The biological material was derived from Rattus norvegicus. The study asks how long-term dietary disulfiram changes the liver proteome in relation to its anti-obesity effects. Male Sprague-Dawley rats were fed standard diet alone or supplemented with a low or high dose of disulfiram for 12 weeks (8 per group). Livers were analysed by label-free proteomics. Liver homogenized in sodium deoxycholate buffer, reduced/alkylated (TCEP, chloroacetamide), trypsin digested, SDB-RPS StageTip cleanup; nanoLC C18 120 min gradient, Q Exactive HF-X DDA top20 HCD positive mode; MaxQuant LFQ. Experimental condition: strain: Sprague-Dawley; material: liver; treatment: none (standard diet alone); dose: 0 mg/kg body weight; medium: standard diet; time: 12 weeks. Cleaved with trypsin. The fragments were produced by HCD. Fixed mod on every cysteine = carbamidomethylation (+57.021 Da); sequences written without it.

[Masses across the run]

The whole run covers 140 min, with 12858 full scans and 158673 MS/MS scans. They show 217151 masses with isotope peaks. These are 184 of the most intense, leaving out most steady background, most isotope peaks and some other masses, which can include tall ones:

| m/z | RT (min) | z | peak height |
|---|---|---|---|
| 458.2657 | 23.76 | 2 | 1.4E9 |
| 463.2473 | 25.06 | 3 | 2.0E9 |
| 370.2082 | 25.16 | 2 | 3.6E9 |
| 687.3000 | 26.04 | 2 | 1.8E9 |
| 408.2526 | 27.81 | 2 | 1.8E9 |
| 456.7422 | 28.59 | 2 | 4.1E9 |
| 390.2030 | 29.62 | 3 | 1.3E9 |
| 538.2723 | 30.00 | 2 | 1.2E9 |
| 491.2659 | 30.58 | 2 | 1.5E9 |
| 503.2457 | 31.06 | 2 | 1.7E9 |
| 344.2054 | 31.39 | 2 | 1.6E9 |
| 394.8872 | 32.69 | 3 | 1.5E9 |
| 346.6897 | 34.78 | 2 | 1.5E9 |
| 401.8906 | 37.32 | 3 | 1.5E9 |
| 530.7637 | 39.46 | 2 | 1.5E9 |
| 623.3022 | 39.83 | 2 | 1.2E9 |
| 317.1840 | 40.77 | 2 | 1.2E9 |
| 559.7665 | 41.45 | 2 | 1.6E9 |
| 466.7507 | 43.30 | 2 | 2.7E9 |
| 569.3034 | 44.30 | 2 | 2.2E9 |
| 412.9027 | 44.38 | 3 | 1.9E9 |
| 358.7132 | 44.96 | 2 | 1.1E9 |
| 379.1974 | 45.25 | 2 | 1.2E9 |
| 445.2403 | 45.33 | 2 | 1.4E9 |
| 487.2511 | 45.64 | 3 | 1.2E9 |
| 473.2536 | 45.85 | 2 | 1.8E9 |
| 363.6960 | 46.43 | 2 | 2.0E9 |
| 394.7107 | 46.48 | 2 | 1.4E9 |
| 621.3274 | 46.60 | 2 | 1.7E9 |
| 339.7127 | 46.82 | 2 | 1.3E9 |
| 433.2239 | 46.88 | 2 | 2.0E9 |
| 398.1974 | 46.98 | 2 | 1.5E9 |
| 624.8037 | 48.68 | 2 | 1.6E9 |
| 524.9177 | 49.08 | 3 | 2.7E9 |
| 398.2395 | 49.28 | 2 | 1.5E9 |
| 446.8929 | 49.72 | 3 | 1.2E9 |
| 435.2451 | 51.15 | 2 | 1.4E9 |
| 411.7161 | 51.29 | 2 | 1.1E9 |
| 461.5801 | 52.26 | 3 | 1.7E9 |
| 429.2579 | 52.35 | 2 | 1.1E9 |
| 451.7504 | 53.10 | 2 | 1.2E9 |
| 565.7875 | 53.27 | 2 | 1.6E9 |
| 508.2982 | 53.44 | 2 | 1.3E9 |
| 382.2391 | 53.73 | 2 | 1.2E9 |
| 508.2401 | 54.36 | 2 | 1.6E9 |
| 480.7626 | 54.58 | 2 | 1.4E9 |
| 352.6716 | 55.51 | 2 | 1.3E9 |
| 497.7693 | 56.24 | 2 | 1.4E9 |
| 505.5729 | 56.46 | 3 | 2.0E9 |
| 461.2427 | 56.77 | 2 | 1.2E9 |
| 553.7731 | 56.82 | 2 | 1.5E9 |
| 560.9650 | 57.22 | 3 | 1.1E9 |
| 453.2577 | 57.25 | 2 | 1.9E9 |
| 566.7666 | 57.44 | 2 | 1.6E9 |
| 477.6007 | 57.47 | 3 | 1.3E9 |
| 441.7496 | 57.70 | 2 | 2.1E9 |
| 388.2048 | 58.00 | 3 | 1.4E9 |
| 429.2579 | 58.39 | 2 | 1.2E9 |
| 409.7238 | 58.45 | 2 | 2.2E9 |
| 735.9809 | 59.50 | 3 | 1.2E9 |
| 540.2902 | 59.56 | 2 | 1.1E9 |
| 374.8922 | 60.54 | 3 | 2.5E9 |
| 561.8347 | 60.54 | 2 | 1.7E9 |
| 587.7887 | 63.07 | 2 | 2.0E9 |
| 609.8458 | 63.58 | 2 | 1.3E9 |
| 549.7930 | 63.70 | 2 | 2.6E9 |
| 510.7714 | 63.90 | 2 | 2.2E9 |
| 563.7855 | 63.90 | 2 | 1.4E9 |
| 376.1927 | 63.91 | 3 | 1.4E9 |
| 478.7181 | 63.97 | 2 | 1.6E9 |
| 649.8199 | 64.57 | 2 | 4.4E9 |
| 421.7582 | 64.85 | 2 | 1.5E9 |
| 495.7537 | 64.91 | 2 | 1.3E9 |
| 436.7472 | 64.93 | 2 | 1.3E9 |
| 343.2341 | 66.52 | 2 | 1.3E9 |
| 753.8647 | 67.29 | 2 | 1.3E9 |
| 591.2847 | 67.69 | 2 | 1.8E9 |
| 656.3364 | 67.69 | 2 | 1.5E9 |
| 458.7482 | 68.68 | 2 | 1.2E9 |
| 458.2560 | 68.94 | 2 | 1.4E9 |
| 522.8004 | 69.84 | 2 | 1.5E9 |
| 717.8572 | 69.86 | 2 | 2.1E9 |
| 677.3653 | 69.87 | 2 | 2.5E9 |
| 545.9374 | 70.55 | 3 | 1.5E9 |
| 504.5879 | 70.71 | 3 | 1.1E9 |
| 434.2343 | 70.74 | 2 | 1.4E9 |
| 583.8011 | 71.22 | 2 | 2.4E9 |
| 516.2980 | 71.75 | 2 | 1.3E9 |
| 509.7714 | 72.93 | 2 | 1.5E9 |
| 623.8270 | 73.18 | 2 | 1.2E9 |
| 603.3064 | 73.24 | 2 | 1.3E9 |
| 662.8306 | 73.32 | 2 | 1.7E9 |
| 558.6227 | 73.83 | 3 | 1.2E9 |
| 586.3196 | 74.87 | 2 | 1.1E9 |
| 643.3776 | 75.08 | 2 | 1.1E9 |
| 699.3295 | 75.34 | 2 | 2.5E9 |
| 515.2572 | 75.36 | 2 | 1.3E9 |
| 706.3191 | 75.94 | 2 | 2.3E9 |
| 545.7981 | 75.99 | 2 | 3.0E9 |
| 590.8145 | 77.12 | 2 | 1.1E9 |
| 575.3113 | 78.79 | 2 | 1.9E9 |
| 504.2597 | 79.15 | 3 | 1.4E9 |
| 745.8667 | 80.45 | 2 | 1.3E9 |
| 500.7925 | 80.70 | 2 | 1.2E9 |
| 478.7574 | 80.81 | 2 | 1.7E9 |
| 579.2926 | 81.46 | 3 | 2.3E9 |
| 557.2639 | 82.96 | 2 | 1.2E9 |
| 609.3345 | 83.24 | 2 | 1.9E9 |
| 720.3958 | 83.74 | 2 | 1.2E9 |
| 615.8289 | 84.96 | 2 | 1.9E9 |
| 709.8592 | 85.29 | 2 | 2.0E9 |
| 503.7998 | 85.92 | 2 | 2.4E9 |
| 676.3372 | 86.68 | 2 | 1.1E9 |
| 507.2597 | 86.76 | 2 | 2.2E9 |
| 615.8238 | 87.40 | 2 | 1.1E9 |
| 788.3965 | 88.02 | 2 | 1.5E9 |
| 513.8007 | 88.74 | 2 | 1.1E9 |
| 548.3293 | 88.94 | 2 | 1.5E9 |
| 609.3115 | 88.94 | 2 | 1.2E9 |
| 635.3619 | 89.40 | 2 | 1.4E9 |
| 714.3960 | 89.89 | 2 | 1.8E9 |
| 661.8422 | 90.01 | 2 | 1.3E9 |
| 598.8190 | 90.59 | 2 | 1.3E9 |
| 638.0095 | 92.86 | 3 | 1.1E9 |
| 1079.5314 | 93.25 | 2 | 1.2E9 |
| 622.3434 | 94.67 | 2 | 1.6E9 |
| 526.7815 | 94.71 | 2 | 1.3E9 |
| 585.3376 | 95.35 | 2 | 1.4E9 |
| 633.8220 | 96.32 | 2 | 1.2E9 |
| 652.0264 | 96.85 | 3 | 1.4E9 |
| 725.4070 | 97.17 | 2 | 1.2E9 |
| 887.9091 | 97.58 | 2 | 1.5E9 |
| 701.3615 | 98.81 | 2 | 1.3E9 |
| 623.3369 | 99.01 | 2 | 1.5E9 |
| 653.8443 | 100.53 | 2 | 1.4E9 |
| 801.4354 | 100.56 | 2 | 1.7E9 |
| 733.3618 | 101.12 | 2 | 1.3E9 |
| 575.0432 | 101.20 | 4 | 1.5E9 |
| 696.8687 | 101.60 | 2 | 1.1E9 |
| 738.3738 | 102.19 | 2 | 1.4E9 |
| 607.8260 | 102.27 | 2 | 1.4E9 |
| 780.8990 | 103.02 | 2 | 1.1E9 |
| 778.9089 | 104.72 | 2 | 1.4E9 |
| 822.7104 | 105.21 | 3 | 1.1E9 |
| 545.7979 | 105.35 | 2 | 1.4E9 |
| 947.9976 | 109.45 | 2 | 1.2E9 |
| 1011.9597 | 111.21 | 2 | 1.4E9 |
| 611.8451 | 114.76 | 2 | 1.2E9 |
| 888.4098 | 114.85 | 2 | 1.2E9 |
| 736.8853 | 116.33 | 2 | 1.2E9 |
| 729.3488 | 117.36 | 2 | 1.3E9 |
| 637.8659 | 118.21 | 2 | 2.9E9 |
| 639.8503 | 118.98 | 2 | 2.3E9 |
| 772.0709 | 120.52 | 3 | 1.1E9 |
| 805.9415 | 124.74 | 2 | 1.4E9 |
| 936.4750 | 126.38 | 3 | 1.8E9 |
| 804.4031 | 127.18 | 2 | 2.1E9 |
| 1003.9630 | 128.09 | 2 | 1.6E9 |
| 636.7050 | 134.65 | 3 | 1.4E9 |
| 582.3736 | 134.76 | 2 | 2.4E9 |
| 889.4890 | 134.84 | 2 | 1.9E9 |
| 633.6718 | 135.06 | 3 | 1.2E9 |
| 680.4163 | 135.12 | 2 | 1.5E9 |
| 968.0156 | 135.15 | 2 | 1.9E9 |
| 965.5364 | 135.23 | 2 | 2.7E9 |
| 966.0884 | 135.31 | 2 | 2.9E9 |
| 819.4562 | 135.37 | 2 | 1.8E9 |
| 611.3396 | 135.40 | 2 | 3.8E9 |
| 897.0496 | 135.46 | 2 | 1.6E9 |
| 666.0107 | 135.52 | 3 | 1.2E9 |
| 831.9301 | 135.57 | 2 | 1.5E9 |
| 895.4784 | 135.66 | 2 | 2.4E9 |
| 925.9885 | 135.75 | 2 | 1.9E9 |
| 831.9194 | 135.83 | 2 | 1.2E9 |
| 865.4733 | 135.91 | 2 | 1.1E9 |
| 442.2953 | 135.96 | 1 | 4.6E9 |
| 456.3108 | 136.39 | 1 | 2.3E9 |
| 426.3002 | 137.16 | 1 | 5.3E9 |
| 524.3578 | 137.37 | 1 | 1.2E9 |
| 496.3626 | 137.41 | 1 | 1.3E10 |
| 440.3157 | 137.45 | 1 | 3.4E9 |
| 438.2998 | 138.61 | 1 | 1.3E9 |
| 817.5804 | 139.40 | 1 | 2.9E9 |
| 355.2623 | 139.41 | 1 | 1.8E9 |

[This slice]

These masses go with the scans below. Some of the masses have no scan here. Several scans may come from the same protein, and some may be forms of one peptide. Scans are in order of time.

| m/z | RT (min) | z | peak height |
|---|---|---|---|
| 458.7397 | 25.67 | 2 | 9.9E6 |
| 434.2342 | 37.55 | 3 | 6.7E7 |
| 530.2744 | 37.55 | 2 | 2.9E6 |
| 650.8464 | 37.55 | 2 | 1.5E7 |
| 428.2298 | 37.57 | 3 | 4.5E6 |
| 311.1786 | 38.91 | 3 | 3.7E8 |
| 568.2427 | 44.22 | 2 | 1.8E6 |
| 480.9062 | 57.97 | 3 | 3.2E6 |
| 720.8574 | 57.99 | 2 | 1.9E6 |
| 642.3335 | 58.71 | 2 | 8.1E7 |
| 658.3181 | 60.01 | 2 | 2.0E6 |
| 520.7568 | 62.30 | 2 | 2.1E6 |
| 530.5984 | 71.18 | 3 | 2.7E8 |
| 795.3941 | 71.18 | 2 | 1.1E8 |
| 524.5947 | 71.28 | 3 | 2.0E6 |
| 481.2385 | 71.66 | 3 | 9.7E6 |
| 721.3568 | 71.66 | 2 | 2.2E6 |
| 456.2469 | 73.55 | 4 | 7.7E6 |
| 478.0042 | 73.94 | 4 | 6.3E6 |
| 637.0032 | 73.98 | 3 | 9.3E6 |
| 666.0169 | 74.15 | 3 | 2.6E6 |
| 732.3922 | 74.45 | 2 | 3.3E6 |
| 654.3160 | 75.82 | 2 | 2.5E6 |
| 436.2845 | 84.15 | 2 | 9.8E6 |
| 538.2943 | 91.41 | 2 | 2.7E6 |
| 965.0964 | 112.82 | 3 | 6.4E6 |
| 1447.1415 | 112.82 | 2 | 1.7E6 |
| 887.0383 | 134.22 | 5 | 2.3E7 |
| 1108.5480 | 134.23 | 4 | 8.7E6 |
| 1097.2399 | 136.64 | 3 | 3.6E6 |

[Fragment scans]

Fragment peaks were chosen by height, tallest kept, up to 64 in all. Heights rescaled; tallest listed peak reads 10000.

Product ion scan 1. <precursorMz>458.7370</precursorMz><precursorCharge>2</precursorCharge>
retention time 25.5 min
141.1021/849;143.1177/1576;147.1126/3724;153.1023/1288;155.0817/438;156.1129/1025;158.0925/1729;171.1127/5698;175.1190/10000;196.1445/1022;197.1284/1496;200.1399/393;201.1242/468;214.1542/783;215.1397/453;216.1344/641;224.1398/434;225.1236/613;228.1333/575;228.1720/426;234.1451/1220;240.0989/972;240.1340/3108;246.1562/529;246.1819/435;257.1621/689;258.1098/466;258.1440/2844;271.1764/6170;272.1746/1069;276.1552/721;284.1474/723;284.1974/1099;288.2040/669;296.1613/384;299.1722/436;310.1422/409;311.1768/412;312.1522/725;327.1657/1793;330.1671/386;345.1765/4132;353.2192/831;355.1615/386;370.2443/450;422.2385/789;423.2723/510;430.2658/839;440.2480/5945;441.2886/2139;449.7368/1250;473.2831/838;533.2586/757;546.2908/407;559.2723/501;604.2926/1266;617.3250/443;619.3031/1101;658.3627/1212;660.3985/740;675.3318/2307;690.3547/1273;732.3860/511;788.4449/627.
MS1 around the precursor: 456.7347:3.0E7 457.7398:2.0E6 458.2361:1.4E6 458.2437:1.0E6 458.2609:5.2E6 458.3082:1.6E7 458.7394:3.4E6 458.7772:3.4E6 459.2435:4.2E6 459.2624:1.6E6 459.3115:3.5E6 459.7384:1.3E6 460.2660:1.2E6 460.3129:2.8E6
Rank 1: QLAAEQEK
Conf.: highly likely, 90%
Source protein: Electron transfer flavoprotein-ubiquinone oxidoreductase, mitochondrial (Etfdh, Q6UPE1)
Peaks accounted for:
y1 147.1126
a2 214.1542
b2-H2O 224.1398
b2-NH3 225.1236
y2-H2O 258.1440
y2 276.1552
b3-NH3 296.1613
p-H2O++ 449.7368
y4 533.2586
y5 604.2926
y6 675.3318

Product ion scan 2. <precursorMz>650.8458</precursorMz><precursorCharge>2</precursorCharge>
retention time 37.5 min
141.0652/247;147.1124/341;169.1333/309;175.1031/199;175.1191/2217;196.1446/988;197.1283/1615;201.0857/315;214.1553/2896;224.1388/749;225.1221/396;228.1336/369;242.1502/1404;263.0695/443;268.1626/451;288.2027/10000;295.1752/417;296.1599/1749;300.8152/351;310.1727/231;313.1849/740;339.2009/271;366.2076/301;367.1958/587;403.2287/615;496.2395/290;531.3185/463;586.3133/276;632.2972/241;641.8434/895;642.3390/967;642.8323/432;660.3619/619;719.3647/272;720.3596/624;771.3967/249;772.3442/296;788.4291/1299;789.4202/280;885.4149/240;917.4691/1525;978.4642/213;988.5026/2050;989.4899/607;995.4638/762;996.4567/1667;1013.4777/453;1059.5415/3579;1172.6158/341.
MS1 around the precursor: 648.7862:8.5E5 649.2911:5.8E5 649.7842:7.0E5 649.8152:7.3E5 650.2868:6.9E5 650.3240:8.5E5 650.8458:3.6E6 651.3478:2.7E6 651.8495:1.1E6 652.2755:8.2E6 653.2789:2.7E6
Relative to scan 1, the neutral mass is about 384.22 Da heavier. Shifted by that mass: scan 1's y1 to 531.3185 (y4 here), y2 to 660.3619 (y5 here), y4 to 917.4691 (y7 here), y5 to 988.5026 (y8 here), y6 to 1059.5415 (y9 here).
Rank 1: QLAAEQEKDIR
Conf.: almost certain, 99%
Source protein: Electron transfer flavoprotein-ubiquinone oxidoreductase, mitochondrial (Etfdh, Q6UPE1)
Peaks accounted for:
y1 175.1191
int AE 201.0857
a2 214.1553
b2-H2O 224.1388
b2-NH3 225.1221
b2 242.1502
y2 288.2027
b3-H2O 295.1752
b3-NH3 296.1599
b3 313.1849
b4-H2O 366.2076
b4-NH3 367.1958
y3 403.2287
b5-NH3 496.2395
y4 531.3185
p-H2O++ 641.8434
p-NH3++ 642.3390
y5 660.3619
y6-NH3 771.3967
y6 788.4291
y7 917.4691
y8 988.5026
b9-H2O 995.4638
b9-NH3 996.4567
b9 1013.4777
y9 1059.5415
y10 1172.6158

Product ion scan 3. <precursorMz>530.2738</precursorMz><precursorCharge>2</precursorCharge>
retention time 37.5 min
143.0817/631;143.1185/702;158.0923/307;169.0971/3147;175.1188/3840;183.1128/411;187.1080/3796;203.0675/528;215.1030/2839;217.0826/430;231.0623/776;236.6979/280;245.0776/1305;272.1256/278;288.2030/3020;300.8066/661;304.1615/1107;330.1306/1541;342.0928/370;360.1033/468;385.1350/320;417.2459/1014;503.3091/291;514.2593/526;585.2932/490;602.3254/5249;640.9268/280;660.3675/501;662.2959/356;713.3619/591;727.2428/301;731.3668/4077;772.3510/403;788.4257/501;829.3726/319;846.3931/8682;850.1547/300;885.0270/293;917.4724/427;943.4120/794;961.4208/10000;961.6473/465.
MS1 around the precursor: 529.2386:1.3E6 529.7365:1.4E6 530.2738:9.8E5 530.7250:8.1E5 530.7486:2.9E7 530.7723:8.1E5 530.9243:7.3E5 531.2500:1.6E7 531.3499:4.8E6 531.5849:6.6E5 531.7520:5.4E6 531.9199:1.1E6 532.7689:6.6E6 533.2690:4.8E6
Relative to scan 2, the neutral mass is about 241.14 Da lighter. The two peak together, so the shorter may have broken off the longer in the ion source. The peaks in common include that scan's y1, y2, y5, y6 and y7. Moved by the same mass: that scan's b9 to 772.3510 (b7 here).
Rank 1: AAEQEKDIR
Conf.: almost certain, 99%
Source protein: Electron transfer flavoprotein-ubiquinone oxidoreductase, mitochondrial (Etfdh, Q6UPE1)
Peaks accounted for:
b2 143.0817
y1-NH3 158.0923
y1 175.1188
b3 272.1256
y2 288.2030
y5 660.3675
b7 772.3510
y6 788.4257
y7 917.4724

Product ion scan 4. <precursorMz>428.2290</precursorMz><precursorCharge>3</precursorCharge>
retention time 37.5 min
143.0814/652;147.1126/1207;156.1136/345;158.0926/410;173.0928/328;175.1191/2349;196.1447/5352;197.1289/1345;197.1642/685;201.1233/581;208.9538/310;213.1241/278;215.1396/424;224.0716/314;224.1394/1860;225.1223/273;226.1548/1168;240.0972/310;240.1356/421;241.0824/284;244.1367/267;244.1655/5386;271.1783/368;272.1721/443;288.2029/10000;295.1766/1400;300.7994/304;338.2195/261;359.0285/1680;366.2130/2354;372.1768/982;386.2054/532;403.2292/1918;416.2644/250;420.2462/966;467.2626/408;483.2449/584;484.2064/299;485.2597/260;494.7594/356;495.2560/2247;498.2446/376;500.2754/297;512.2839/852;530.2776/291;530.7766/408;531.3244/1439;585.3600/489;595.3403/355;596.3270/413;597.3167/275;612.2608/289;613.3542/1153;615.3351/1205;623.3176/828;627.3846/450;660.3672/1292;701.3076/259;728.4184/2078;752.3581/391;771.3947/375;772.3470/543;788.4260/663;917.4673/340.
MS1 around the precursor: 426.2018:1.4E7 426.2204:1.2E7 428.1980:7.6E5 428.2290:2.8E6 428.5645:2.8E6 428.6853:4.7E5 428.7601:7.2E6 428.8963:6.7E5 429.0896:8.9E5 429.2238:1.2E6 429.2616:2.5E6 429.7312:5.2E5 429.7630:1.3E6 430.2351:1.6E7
Rank 1: not identified

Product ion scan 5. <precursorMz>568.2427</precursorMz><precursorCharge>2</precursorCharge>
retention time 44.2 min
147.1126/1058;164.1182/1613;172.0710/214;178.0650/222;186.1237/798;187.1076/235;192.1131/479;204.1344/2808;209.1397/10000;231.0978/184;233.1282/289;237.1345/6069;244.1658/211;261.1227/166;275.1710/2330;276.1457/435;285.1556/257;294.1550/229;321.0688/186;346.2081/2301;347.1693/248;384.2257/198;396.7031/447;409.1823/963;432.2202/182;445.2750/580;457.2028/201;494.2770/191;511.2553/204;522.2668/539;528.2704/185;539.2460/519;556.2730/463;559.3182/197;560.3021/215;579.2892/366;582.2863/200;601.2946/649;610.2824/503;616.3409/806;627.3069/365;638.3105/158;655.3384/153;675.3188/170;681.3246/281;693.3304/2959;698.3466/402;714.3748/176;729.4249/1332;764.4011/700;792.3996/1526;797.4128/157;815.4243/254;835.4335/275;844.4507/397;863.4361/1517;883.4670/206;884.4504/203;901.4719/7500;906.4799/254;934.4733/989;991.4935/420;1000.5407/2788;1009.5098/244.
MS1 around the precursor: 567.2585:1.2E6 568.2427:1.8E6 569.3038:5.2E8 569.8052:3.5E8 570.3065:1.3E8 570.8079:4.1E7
Rank 1: no confident match

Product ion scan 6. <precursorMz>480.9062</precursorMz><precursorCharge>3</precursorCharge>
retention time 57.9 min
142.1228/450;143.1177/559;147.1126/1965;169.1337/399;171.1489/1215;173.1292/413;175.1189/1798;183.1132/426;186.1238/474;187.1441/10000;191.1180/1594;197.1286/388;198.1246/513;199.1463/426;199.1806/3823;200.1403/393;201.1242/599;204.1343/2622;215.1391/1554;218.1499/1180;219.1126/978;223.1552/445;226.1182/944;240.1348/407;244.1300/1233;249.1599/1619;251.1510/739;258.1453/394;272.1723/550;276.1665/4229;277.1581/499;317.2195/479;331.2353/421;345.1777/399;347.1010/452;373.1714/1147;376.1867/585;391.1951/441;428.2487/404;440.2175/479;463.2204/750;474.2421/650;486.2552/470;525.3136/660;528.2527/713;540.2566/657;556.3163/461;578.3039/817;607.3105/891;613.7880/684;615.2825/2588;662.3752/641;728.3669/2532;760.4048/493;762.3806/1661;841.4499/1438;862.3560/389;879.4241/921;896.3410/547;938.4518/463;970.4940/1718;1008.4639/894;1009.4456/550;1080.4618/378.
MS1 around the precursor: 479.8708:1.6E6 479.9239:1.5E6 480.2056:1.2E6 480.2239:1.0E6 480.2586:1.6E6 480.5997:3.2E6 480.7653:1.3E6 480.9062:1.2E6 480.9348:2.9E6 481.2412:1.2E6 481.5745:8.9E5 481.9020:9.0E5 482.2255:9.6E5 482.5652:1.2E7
Rank 1: TIFAEGCHGHLAK
Conf.: almost certain, 99%
Source protein: Electron transfer flavoprotein-ubiquinone oxidoreductase, mitochondrial (Etfdh, Q6UPE1)
Peaks accounted for:
y1 147.1126
a2 187.1441
b2-H2O 197.1286
y2-H2O 200.1403
y2-NH3 201.1242
b2 215.1391
y2 218.1499
y3 331.2353
int EGC 347.1010
y8++ 440.2175
y5 525.3136
y10++ 540.2566
y11++ 613.7880
y6 662.3752
y8 879.4241
y9 1008.4639

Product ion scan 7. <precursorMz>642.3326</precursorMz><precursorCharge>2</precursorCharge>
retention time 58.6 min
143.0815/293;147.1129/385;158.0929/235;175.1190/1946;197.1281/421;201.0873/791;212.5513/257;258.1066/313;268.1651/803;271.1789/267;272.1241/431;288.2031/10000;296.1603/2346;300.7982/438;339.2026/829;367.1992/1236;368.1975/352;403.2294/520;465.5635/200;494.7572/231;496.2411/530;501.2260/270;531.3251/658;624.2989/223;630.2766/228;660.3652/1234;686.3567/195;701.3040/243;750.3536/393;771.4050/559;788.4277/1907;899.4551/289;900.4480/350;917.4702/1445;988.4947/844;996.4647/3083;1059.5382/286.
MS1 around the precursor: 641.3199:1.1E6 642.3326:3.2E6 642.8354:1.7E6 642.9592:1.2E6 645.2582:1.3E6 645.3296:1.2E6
Against scan 2, the neutral mass is about 17.03 Da lighter. Shared peaks include that scan's y1, y2, y3, y4, y5, y6, y7 and y9. Shifted by that mass: that scan's b3 to 296.1603, b9 to 996.4647.
Rank 1: [Gln->pyro-Glu]-QLAAEQEKDIR
Conf.: almost certain, 99%
Source protein: Electron transfer flavoprotein-ubiquinone oxidoreductase, mitochondrial (Etfdh, Q6UPE1)
Peaks accounted for:
int AA 143.0815
y1-NH3 158.0929
y1 175.1190
a2 197.1281
int AE 201.0873
int EQ 258.1066
a3 268.1651
y2-NH3 271.1789
int AAE 272.1241
y2 288.2031
b3 296.1603
a4 339.2026
b4 367.1992
y3 403.2294
y8++ 494.7572
b5 496.2411
y4 531.3251
b6 624.2989
y5 660.3652
y6-NH3 771.4050
y6 788.4277
y7-H2O 899.4551
y7-NH3 900.4480
y7 917.4702
b9 996.4647
y9 1059.5382

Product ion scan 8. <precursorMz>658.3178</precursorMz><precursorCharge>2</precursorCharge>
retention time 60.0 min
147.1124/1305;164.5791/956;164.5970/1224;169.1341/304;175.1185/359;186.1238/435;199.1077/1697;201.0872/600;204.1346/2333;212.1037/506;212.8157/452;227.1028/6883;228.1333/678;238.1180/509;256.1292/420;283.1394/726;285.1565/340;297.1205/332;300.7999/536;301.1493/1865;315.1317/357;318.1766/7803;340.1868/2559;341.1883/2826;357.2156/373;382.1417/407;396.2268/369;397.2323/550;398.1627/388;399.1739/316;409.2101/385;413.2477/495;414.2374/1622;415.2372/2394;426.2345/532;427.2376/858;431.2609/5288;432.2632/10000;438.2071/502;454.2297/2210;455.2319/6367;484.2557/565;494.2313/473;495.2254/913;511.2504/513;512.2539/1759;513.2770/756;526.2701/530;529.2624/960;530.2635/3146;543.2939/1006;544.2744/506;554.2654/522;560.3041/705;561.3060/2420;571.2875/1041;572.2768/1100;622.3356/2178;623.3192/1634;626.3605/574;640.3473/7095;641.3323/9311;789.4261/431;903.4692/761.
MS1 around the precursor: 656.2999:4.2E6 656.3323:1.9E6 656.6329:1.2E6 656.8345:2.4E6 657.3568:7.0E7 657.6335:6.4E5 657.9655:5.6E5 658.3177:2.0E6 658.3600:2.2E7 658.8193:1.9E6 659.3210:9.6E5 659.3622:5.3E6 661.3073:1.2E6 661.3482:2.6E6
Rank 1: unassigned

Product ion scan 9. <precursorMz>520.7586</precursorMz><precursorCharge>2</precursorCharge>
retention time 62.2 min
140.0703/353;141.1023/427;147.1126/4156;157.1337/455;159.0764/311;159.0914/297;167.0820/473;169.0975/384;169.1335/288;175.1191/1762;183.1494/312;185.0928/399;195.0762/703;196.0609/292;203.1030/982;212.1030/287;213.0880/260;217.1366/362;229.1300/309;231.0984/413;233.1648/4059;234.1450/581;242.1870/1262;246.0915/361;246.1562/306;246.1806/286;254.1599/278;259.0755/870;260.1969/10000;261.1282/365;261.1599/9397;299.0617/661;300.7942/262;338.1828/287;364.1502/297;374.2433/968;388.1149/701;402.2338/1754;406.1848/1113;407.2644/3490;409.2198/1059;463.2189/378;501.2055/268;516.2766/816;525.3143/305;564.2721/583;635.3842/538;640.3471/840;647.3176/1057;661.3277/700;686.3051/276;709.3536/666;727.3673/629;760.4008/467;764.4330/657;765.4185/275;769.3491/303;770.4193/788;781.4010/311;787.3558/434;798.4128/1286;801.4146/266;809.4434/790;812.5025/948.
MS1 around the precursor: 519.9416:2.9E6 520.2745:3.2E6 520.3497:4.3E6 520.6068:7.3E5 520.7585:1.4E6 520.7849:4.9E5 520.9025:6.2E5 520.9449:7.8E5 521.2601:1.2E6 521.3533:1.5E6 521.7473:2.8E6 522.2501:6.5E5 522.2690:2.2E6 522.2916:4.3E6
Rank 1: EM[Oxidation]ELIYAR
Conf.: highly likely, 90%
Source protein: Major vault protein (Mvp, Q62667)
Peaks accounted for:
y1 175.1191
b2-CH4SO 213.0880
y2-NH3 229.1300
y2 246.1562
b2-H2O 259.0755
b3-H2O 388.1149
y3 409.2198
b4-H2O 501.2055
y5 635.3842
y6 764.4330
Likely co-fragmented peptide: RPISADSAIMNPASK/3 at m/z 519.94, with y1 147.1126, y2 234.1450, b2 254.1599, y4 402.2338, y5 516.2766, b5 525.3143, y6 647.3176, y7 760.4008, b8 798.4128

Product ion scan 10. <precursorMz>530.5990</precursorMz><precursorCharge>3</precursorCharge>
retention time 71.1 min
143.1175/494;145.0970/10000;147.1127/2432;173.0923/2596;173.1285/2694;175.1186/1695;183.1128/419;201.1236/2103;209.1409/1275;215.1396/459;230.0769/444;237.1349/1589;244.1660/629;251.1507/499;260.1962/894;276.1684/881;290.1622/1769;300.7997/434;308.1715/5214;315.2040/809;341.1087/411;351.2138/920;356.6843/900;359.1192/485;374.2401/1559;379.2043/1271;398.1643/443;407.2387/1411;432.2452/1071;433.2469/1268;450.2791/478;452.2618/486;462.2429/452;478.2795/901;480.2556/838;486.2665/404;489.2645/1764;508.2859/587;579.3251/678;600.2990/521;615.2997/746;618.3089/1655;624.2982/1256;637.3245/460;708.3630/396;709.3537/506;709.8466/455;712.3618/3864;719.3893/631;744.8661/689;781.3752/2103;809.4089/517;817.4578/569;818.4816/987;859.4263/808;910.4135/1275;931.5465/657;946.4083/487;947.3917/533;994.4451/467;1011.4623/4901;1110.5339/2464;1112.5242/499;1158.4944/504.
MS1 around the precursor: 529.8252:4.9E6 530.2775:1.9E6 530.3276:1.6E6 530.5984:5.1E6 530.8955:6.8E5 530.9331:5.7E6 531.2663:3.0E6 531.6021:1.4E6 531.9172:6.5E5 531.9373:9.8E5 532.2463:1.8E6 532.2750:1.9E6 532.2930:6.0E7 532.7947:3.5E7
Rank 1: TAGLHVTEYEDNLK
Conf.: almost certain, 99%
Source protein: Electron transfer flavoprotein-ubiquinone oxidoreductase, mitochondrial (Etfdh, Q6UPE1)
Peaks accounted for:
a2 145.0970
y1 147.1127
b2 173.0923
int VT-CO 173.1285
int VT-H2O 183.1128
int VT 201.1236
int HV-CO 209.1409
int DN 230.0769
int HV 237.1349
int LH 251.1507
y2 260.1962
b6++ 290.1622
int GLH 308.1715
int EDN-H2O 341.1087
int EDN 359.1192
y3 374.2401
int GLHV 407.2387
a5 452.2618
b5-H2O 462.2429
b5 480.2556
y4 489.2645
b6 579.3251
y5-H2O 600.2990
y10-H2O++ 615.2997
y5 618.3089
y10++ 624.2982
y12++ 709.3537
y13++ 744.8661
y6 781.3752
b8 809.4089
y7 910.4135
y8-NH3 994.4451
y8 1011.4623
y9 1110.5339

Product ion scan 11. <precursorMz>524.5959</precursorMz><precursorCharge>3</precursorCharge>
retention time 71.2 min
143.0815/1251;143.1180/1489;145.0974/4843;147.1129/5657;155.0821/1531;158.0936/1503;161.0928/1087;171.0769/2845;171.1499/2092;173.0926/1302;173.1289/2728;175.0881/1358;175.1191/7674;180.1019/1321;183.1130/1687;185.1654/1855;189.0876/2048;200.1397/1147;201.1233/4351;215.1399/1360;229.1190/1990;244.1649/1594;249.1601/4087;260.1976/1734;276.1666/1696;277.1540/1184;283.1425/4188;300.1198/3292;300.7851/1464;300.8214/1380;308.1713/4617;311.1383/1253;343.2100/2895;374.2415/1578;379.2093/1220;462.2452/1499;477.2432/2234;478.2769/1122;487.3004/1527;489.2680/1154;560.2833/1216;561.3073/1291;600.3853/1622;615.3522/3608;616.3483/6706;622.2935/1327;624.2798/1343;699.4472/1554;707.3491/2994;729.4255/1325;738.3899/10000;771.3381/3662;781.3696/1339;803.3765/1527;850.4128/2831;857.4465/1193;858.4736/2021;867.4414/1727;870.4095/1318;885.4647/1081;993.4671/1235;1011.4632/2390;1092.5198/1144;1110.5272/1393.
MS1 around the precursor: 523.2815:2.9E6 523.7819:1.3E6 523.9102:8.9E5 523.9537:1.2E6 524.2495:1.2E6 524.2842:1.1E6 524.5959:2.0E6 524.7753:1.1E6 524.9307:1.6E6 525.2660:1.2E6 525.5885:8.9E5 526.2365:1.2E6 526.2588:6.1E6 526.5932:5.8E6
Rank 1: T[Dehydrated]AGLHVTEYEDNLK
Conf.: less likely, 35%
Source protein: Electron transfer flavoprotein-ubiquinone oxidoreductase, mitochondrial (Etfdh, Q6UPE1), if the peptide is right
Peaks accounted for:
y1 147.1129
b2 155.0821
y2 260.1976
y3 374.2415
b5 462.2452
y4 489.2680
b6 561.3073
y6 781.3696
y8-H2O 993.4671
y8 1011.4632
y9-H2O 1092.5198
y9 1110.5272

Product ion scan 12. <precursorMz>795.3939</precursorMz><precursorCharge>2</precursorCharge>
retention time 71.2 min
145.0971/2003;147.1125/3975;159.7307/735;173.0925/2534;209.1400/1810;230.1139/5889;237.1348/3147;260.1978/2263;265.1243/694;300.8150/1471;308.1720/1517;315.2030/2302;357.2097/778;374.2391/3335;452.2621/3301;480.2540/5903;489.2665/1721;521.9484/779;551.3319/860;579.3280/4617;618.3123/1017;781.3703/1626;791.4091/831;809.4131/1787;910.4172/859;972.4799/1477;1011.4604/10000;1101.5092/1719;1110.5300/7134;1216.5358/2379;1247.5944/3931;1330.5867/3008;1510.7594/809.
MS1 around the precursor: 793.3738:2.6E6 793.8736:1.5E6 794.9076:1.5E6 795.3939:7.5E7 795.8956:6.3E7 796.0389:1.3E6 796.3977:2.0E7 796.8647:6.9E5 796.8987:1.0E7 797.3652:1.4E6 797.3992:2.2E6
The same neutral mass as scan 10, in a different charge state and at about the same time. The peaks in common include scan 10's y2, y3, y4, y5, y6, y7, y8 and y9.
Rank 1: TAGLHVTEYEDNLK
Conf.: almost certain, 99%
Source protein: Electron transfer flavoprotein-ubiquinone oxidoreductase, mitochondrial (Etfdh, Q6UPE1)
Peaks accounted for:
a2 145.0971
y1 147.1125
b2 173.0925
int HV-CO 209.1400
b3 230.1139
int HV 237.1348
y2 260.1978
int GLH 308.1720
y3-NH3 357.2097
y3 374.2391
a5 452.2621
b5 480.2540
y4 489.2665
a6 551.3319
b6 579.3280
y5 618.3123
y6 781.3703
b8-H2O 791.4091
b8 809.4131
y7 910.4172
b9 972.4799
y8 1011.4604
b10 1101.5092
y9 1110.5300
b11 1216.5358
y10 1247.5944
b12 1330.5867

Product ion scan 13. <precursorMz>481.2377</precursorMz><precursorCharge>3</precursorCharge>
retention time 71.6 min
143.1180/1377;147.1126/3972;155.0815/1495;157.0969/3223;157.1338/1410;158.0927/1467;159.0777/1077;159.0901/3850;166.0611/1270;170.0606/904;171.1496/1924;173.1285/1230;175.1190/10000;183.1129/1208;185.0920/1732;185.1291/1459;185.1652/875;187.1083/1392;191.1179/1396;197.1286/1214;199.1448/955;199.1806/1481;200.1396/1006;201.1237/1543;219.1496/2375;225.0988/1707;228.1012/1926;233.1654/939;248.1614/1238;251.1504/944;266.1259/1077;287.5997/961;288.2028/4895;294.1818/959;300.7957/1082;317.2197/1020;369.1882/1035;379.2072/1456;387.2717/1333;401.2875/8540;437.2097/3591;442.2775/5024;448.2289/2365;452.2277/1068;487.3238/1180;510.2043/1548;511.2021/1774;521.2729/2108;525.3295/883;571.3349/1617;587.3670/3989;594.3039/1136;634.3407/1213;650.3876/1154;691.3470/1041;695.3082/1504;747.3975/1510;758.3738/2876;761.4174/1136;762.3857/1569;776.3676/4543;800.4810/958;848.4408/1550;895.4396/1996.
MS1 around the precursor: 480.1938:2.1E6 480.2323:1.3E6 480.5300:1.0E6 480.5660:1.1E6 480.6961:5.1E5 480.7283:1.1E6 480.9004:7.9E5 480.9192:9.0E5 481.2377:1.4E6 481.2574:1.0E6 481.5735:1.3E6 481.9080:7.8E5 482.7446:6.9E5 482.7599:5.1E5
Rank 1: VSHQAGDCWLIR
Conf.: almost certain, 99%
Source protein: Major vault protein (Mvp, Q62667)
Peaks accounted for:
y1-NH3 158.0927
W immonium 159.0901
y1 175.1190
b2 187.1083
y2 288.2028
y3 401.2875
b4 452.2277
y4 587.3670
b7 695.3082
y5 747.3975

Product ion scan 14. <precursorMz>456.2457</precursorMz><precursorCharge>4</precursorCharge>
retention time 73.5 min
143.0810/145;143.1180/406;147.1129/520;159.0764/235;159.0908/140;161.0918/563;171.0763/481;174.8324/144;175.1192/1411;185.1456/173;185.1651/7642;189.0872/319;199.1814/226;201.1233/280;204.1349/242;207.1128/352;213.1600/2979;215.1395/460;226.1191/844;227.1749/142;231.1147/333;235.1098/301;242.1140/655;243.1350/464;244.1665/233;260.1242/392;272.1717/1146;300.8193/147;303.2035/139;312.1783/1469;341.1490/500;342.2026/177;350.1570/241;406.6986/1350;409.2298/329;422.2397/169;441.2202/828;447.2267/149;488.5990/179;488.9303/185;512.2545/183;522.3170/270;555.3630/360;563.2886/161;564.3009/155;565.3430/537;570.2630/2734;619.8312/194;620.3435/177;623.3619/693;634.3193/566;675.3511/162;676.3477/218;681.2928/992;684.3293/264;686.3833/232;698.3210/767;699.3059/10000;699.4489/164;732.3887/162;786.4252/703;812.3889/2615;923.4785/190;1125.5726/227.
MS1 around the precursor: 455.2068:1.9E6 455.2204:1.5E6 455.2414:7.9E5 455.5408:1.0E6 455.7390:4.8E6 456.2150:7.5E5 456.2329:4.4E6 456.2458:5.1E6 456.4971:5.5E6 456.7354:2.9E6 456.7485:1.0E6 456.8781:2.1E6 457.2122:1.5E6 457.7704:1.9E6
Rank 1: TSAVPQITTHYTIHPR
Conf.: almost certain, 99%
Source protein: Electron transfer flavoprotein-ubiquinone oxidoreductase, mitochondrial (Etfdh, Q6UPE1)
Peaks accounted for:
a2 161.0918
b2-H2O 171.0763
y1 175.1192
b2 189.0872
b3-H2O 242.1140
b3 260.1242
y2 272.1717
y3 409.2298
y12+++ 488.5990
y12+++ 13C 488.9303
y4 522.3170
y9++ 563.2886
y10++ 619.8312
y5 623.3619
y11-NH3++ 675.3511
y12++ 732.3887
y6 786.4252
y7 923.4785
y9 1125.5726

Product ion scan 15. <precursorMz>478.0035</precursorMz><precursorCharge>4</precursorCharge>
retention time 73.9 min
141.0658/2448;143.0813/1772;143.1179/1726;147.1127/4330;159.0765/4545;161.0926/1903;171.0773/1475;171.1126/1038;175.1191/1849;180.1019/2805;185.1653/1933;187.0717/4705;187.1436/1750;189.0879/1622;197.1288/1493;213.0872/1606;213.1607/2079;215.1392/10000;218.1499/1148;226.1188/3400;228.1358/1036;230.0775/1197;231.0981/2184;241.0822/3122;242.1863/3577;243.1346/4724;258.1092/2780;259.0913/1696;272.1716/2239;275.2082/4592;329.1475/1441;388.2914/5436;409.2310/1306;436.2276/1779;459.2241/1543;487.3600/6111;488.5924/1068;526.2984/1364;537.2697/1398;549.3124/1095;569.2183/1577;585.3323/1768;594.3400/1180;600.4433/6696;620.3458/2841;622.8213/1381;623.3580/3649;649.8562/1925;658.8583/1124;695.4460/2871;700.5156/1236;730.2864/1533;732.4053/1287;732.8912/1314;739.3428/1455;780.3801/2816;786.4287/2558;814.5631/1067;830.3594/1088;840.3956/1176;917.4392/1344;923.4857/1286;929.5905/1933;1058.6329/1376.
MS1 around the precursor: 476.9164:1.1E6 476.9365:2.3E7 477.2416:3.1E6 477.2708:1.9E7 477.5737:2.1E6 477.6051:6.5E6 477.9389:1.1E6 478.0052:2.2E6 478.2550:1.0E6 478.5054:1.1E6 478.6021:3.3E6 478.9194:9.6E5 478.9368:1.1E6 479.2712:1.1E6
Against scan 14, the neutral mass is about 87.03 Da heavier. Shared peaks include that scan's y1, y2, y3, y5, y6, y7, y12++ and y12+++.
Rank 1: STSAVPQITTHYTIHPR
Conf.: almost certain, 99%
Source protein: Electron transfer flavoprotein-ubiquinone oxidoreductase, mitochondrial (Etfdh, Q6UPE1)
Peaks accounted for:
a2 161.0926
b2-H2O 171.0773
y1 175.1191
b2 189.0879
b3-H2O 258.1092
y2 272.1716
b4-H2O 329.1475
y3 409.2310
y12+++ 488.5924
y5 623.3580
y12++ 732.4053
y6 786.4287
y7 923.4857

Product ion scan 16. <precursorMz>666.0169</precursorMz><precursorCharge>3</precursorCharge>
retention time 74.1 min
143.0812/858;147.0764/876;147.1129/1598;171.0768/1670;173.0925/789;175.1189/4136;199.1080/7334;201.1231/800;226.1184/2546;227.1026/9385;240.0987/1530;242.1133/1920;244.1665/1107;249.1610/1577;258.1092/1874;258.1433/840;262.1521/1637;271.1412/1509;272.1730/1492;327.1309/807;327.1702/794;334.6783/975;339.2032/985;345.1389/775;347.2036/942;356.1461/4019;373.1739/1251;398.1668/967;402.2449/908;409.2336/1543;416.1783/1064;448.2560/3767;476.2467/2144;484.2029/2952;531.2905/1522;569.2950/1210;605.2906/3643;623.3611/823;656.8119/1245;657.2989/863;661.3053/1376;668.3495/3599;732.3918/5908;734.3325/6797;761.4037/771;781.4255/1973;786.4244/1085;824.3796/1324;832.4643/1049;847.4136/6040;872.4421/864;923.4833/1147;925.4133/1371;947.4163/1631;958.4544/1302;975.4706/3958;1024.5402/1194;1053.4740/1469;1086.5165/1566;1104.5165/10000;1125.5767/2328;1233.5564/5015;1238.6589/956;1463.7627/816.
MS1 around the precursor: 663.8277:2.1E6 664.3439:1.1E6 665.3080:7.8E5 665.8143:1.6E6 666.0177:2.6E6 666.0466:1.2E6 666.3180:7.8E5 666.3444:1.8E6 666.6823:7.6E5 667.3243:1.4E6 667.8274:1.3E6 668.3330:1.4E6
Relative to scan 15, the neutral mass is about 87.04 Da heavier. Shared peaks include scan 15's y1, y2, y3, y5, y6, y7 and y12++.
Rank 1: SSTSAVPQITTHYTIHPR
Conf.: almost certain, 99%
Source protein: Electron transfer flavoprotein-ubiquinone oxidoreductase, mitochondrial (Etfdh, Q6UPE1)
Peaks accounted for:
a2 147.0764
y1 175.1189
b3-H2O 258.1092
y2 272.1730
b4-H2O 345.1389
y3 409.2336
b5-H2O 416.1783
y5 623.3611
y12++ 732.3918
y6 786.4244
y7 923.4833
y8 1024.5402
y9 1125.5767
y10 1238.6589
y12 1463.7627

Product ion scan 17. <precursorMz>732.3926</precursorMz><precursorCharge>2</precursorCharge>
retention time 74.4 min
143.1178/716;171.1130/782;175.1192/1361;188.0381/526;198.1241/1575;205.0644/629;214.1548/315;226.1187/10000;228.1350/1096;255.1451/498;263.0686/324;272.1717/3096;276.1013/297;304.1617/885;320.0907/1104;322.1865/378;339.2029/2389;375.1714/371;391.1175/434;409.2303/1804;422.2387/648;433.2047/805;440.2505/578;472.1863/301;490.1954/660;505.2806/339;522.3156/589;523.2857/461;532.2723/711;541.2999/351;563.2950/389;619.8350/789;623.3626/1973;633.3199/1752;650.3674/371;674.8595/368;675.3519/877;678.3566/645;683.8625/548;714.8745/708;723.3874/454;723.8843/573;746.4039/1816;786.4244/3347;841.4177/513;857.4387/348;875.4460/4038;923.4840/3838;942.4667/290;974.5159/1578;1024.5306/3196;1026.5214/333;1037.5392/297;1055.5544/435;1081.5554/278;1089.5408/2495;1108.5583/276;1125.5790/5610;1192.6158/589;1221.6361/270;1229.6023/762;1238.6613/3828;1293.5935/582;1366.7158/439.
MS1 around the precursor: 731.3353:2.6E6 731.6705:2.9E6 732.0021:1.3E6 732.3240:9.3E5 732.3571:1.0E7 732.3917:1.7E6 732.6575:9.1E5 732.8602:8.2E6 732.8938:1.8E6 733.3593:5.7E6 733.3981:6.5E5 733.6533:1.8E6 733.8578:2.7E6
Against scan 14, this peptide measures about 358.18 Da lighter. Recurring here: that scan's y3, y4, y5, y6, y7, y9, y9++ and y10++.
Rank 1: PQITTHYTIHPR
Conf.: almost certain, 99%
Source protein: Electron transfer flavoprotein-ubiquinone oxidoreductase, mitochondrial (Etfdh, Q6UPE1)
Peaks accounted for:
y1 175.1192
a2 198.1241
b2 226.1187
y2-NH3 255.1451
y2 272.1717
b3 339.2029
y3 409.2303
b4-H2O 422.2387
b4 440.2505
y4 522.3156
b5-H2O 523.2857
b5 541.2999
y9++ 563.2950
y10++ 619.8350
y5 623.3626
y11-H2O++ 674.8595
y11-NH3++ 675.3519
b6 678.3566
y11++ 683.8625
p-H2O++ 723.3874
p-NH3++ 723.8843
y6 786.4244
b7 841.4177
y7 923.4840
b8 942.4667
y8 1024.5306
b9-H2O 1037.5392
b9 1055.5544
y9-NH3 1108.5583
y9 1125.5790
b10 1192.6158
y10-NH3 1221.6361
y10 1238.6613
y11 1366.7158

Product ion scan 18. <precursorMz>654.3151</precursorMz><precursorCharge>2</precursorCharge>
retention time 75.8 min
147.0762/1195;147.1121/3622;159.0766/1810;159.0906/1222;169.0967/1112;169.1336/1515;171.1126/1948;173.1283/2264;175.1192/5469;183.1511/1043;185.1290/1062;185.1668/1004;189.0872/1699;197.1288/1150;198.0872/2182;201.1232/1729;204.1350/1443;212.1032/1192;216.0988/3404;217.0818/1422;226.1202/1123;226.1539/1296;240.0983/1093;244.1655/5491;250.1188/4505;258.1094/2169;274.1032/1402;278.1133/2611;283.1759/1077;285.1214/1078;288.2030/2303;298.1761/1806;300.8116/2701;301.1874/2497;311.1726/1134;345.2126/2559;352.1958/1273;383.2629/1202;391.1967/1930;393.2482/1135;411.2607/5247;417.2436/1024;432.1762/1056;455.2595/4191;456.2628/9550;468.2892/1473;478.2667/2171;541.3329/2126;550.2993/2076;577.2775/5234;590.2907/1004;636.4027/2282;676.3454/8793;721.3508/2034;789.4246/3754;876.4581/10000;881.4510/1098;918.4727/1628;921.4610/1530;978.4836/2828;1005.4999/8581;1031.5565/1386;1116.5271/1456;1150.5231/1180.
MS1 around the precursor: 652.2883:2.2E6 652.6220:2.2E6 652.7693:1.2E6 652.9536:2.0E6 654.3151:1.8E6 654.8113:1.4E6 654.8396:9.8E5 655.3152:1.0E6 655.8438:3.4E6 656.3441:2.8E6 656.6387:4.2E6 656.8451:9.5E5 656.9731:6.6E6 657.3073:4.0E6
Rank 1: SSQESIVCELR
Conf.: almost certain, 99%
Source protein: CDKN2A-interacting protein (Cdkn2aip, Q5U2X0)
Peaks accounted for:
a2 147.0762
y1 175.1192
b3-H2O 285.1214
y2 288.2030
y3 417.2436
b4 432.1762
y4 577.2775
y5 676.3454
y6 789.4246
y7 876.4581
y8 1005.4999
y9-NH3 1116.5271

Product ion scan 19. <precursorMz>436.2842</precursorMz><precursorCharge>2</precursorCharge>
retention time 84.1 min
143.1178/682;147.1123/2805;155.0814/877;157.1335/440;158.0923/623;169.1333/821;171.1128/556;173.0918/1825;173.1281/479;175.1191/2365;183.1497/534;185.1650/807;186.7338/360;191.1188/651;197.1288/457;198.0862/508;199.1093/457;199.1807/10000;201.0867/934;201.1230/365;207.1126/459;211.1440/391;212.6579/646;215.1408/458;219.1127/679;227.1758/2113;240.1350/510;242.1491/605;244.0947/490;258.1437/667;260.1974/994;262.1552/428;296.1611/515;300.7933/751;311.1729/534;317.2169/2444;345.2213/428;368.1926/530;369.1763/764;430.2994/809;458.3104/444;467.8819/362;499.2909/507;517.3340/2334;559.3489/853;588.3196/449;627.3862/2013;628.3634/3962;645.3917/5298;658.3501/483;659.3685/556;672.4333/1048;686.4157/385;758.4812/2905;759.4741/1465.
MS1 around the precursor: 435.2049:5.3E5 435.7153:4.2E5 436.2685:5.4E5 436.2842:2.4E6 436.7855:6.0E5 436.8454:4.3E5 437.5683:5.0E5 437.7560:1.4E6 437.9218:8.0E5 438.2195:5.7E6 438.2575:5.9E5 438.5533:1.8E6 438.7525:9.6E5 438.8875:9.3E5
Rank 1: LLQSLGLK
Conf.: almost certain, 99%
Source protein: Major vault protein (Mvp, Q62667)
Peaks accounted for:
int LG-CO 143.1178
y1 147.1123
int LG 171.1128
int SL-CO 173.1281
a2 199.1807
int SL 201.1230
b2 227.1758
int SLG-H2O 240.1350
int LQ 242.1491
int SLG 258.1437
y2 260.1974
y3 317.2169
y4 430.2994
y5 517.3340
y6-H2O 627.3862
y6-NH3 628.3634
y6 645.3917
y7 758.4812

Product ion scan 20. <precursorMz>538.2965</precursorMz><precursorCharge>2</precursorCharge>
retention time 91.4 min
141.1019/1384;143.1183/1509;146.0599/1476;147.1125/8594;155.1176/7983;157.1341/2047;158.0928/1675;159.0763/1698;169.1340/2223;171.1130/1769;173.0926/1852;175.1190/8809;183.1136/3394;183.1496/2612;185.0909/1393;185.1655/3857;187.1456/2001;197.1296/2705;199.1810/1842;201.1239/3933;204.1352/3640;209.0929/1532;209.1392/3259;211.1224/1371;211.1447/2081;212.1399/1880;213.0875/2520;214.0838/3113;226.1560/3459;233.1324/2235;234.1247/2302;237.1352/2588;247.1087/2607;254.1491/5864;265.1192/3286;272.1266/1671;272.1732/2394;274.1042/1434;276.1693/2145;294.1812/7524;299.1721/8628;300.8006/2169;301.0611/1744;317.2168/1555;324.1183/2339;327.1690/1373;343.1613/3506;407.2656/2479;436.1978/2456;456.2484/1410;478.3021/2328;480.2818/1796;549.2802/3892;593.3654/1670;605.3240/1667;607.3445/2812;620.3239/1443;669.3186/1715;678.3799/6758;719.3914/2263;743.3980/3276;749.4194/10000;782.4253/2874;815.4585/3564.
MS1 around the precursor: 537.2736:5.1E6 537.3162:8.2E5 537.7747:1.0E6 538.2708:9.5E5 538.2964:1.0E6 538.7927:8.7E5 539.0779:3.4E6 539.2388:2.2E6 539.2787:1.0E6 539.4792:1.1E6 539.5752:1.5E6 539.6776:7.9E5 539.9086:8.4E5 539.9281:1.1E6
Rank 1: S[Dehydrated]GSLAAEAIFK
Conf.: about even, 45%
Other contenders: SGS[Dehydrated]LAAEAIFK (about even, 45%)
Source protein: Electron transfer flavoprotein-ubiquinone oxidoreductase, mitochondrial (Etfdh, Q6UPE1)
Fragments explained for the first candidate:
y1 147.1125
b3 214.0838
int AAE 272.1266
y2-H2O 276.1693
y2 294.1812
a4 299.1721
b4 327.1690
int AAEA 343.1613
y3 407.2656
y4 478.3021
y5 607.3445
b8 669.3186
y6 678.3799
y7 749.4194

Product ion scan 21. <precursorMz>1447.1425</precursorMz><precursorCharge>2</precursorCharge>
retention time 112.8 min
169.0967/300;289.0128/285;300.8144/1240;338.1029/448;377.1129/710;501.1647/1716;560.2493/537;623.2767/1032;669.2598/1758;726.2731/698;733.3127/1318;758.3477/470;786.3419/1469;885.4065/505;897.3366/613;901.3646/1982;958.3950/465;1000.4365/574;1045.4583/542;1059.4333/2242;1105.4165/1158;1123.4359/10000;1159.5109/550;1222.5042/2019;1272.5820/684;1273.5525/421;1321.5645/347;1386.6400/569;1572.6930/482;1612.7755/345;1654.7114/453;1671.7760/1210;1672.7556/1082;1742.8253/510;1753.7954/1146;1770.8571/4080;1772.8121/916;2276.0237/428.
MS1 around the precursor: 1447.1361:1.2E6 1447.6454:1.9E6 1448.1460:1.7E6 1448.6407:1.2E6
Rank 1: TCDIKDPSQNINWVVPEGGGGPAYN[Deamidated]GM[Oxidation]
Conf.: highly likely, 95%
Source protein: Electron transfer flavoprotein-ubiquinone oxidoreductase, mitochondrial (Etfdh, Q6UPE1)
Peaks accounted for:
int PA 169.0967
y3 338.1029
b3 377.1129
y4 501.1647
y6 669.2598
y7 726.2731
b6 733.3127
y10 897.3366
b9 1045.4583
y12-CH4SO 1059.4333
y12-H2O 1105.4165
y12 1123.4359
b10 1159.5109
y13 1222.5042
b11 1272.5820
y14 1321.5645
b12 1386.6400
b13 1572.6930
b14 1671.7760
b15-NH3 1753.7954
b15 1770.8571
y22 2276.0237

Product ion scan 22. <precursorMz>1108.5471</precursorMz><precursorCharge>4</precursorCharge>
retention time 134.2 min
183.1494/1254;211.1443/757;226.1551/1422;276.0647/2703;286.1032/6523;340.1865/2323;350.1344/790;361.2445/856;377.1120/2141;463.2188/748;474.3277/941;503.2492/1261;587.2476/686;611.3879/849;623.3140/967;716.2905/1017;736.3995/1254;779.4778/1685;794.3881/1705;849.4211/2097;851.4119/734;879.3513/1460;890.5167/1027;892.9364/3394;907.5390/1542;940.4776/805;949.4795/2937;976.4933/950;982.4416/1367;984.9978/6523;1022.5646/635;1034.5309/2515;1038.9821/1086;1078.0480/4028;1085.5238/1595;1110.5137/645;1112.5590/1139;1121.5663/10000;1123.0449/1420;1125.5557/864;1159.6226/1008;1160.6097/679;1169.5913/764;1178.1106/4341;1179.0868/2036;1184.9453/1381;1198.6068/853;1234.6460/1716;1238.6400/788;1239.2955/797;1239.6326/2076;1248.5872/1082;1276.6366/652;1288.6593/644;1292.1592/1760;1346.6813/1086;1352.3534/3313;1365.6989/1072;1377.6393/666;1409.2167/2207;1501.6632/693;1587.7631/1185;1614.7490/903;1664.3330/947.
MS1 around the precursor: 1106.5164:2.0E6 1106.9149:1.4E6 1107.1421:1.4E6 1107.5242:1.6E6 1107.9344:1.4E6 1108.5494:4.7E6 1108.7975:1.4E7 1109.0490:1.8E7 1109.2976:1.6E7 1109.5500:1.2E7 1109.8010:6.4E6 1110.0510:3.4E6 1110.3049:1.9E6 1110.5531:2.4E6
Rank 1: DCTPIEYPKPDGQISFDLLSSVALSGTNHEHDQPAHLTLK
Conf.: almost certain, 99%
Source protein: Electron transfer flavoprotein-ubiquinone oxidoreductase, mitochondrial (Etfdh, Q6UPE1)
Peaks accounted for:
int PI-CO 183.1494
int PI 211.1443
int PK 226.1551
b2 276.0647
int PIE 340.1865
int SFD 350.1344
y3 361.2445
b3 377.1120
int ISFD 463.2188
y4 474.3277
int PIEY 503.2492
b5 587.2476
y5 611.3879
int PKPDGQ 623.3140
b6 716.2905
y7 779.4778
y15++ 849.4211
b7 879.3513
y8-NH3 890.5167
y16++ 892.9364
y8 907.5390
y17-H2O++ 940.4776
y17++ 949.4795
y18-NH3++ 976.4933
b17++ 982.4416
y18++ 984.9978
y9 1022.5646
y19++ 1034.5309
b18++ 1038.9821
y20++ 1078.0480
y21-H2O++ 1112.5590
y21++ 1121.5663
y10 1159.6226
y22-NH3++ 1169.5913
y22++ 1178.1106
y33+++ 1184.9453
y23++ 1234.6460
y34+++ 1239.2955
y34+++ 13C 1239.6326
y11 1288.6593
y24++ 1292.1592
y37+++ 1352.3534
y25++ 1365.6989
y26++ 1409.2167
b13 1501.6632
b14 1614.7490
y31++ 1664.3330

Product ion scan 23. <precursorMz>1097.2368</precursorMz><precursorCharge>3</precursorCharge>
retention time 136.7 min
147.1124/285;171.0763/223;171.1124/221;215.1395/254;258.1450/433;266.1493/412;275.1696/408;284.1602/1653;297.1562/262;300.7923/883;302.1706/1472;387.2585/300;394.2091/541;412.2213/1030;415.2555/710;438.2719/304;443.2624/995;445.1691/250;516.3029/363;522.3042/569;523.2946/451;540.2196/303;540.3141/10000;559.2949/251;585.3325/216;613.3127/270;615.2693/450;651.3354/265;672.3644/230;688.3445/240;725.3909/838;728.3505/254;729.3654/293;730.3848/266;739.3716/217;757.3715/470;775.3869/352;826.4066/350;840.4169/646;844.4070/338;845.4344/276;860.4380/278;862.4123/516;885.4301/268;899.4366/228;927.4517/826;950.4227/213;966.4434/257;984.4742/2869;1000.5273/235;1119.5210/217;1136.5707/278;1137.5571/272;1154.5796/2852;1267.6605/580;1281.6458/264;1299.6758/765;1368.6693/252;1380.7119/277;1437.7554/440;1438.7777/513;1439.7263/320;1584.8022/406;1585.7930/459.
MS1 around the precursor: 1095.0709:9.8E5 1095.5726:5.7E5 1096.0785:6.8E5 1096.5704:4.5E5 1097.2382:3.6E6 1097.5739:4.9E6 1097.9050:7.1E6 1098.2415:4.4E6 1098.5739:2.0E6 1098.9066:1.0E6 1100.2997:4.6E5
Rank 1: STLITDGSSPINLFSTAFGLLGLGSDGQPPAQK
Conf.: almost certain, 99%
Source protein: Major vault protein (Mvp, Q62667)
Peaks accounted for:
y1 147.1124
b2-H2O 171.0763
int GL 171.1124
int TL 215.1395
y2-NH3 258.1450
int PPA 266.1493
y2 275.1696
b3-H2O 284.1602
int PAQ 297.1562
b3 302.1706
a4 387.2585
int QPPA 394.2091
int SPIN 412.2213
b4 415.2555
int PINL 438.2719
y4 443.2624
b5 516.3029
y5-NH3 523.2946
y5 540.3141
b6-H2O 613.3127
y6-NH3 651.3354
b7 688.3445
y7 725.3909
b8-H2O 757.3715
b8 775.3869
y8 840.4169
b9-H2O 844.4070
b9 862.4123
y9 927.4517
y10 984.4742
y12-H2O 1136.5707
y12-NH3 1137.5571
y12 1154.5796
y13 1267.6605
b13 1299.6758
y15 1437.7554

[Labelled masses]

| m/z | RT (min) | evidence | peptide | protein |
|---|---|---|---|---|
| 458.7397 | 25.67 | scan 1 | QLAAEQEK | Etfdh |
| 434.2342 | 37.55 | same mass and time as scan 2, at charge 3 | QLAAEQEKDIR | Etfdh |
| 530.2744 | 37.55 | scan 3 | AAEQEKDIR | Etfdh |
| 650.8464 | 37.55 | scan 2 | QLAAEQEKDIR | Etfdh |
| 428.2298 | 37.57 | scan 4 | unassigned | - |
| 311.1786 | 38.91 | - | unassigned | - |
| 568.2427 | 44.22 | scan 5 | unassigned | - |
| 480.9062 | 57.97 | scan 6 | TIFAEGCHGHLAK | Etfdh |
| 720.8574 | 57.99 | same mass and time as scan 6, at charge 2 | TIFAEGCHGHLAK | Etfdh |
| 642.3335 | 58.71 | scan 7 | [Gln->pyro-Glu]-QLAAEQEKDIR | Etfdh |
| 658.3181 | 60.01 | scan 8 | unassigned | - |
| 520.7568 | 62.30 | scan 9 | EM[Oxidation]ELIYAR | Mvp |
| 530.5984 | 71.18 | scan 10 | TAGLHVTEYEDNLK | Etfdh |
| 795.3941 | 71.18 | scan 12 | TAGLHVTEYEDNLK | Etfdh |
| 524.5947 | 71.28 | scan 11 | T[Dehydrated]AGLHVTEYEDNLK (only a guess) | Etfdh, if the peptide is right |
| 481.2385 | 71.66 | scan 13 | VSHQAGDCWLIR | Mvp |
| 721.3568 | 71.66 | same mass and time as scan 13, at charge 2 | VSHQAGDCWLIR | Mvp |
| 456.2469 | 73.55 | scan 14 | TSAVPQITTHYTIHPR | Etfdh |
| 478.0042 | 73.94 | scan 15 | STSAVPQITTHYTIHPR | Etfdh |
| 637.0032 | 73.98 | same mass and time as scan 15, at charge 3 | STSAVPQITTHYTIHPR | Etfdh |
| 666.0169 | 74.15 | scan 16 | SSTSAVPQITTHYTIHPR | Etfdh |
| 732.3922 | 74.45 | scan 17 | PQITTHYTIHPR | Etfdh |
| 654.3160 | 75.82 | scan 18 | SSQESIVCELR | Cdkn2aip |
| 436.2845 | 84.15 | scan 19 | LLQSLGLK | Mvp |
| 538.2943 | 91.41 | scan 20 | S[Dehydrated]GSLAAEAIFK (site uncertain) | Etfdh |
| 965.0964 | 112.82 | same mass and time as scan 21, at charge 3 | TCDIKDPSQNINWVVPEGGGGPAYN[Deamidated]GM[Oxidation] | Etfdh |
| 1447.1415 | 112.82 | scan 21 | TCDIKDPSQNINWVVPEGGGGPAYN[Deamidated]GM[Oxidation] | Etfdh |
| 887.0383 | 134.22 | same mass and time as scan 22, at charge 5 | DCTPIEYPKPDGQISFDLLSSVALSGTNHEHDQPAHLTLK | Etfdh |
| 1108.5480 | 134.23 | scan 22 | DCTPIEYPKPDGQISFDLLSSVALSGTNHEHDQPAHLTLK | Etfdh |
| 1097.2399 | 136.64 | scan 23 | STLITDGSSPINLFSTAFGLLGLGSDGQPPAQK | Mvp |

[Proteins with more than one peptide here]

- Scans 1, 2, 3, 6, 7, 10, 12, 14, 15, 16, 17, 20, 21 and 22: 12 peptides of Electron transfer flavoprotein-ubiquinone oxidoreductase, mitochondrial (Etfdh, Q6UPE1). These scans cover residues 33-50, 88-98, 241-253, 405-415, 426-439, 500-539 and 590-616 of its 616 residues. Scan 11 may belong here too.
- Scans 9, 13, 19 and 23: 4 peptides of Major vault protein (Mvp, Q62667). These scans cover residues 349-360, 767-774 and 821-861 of its 861 residues.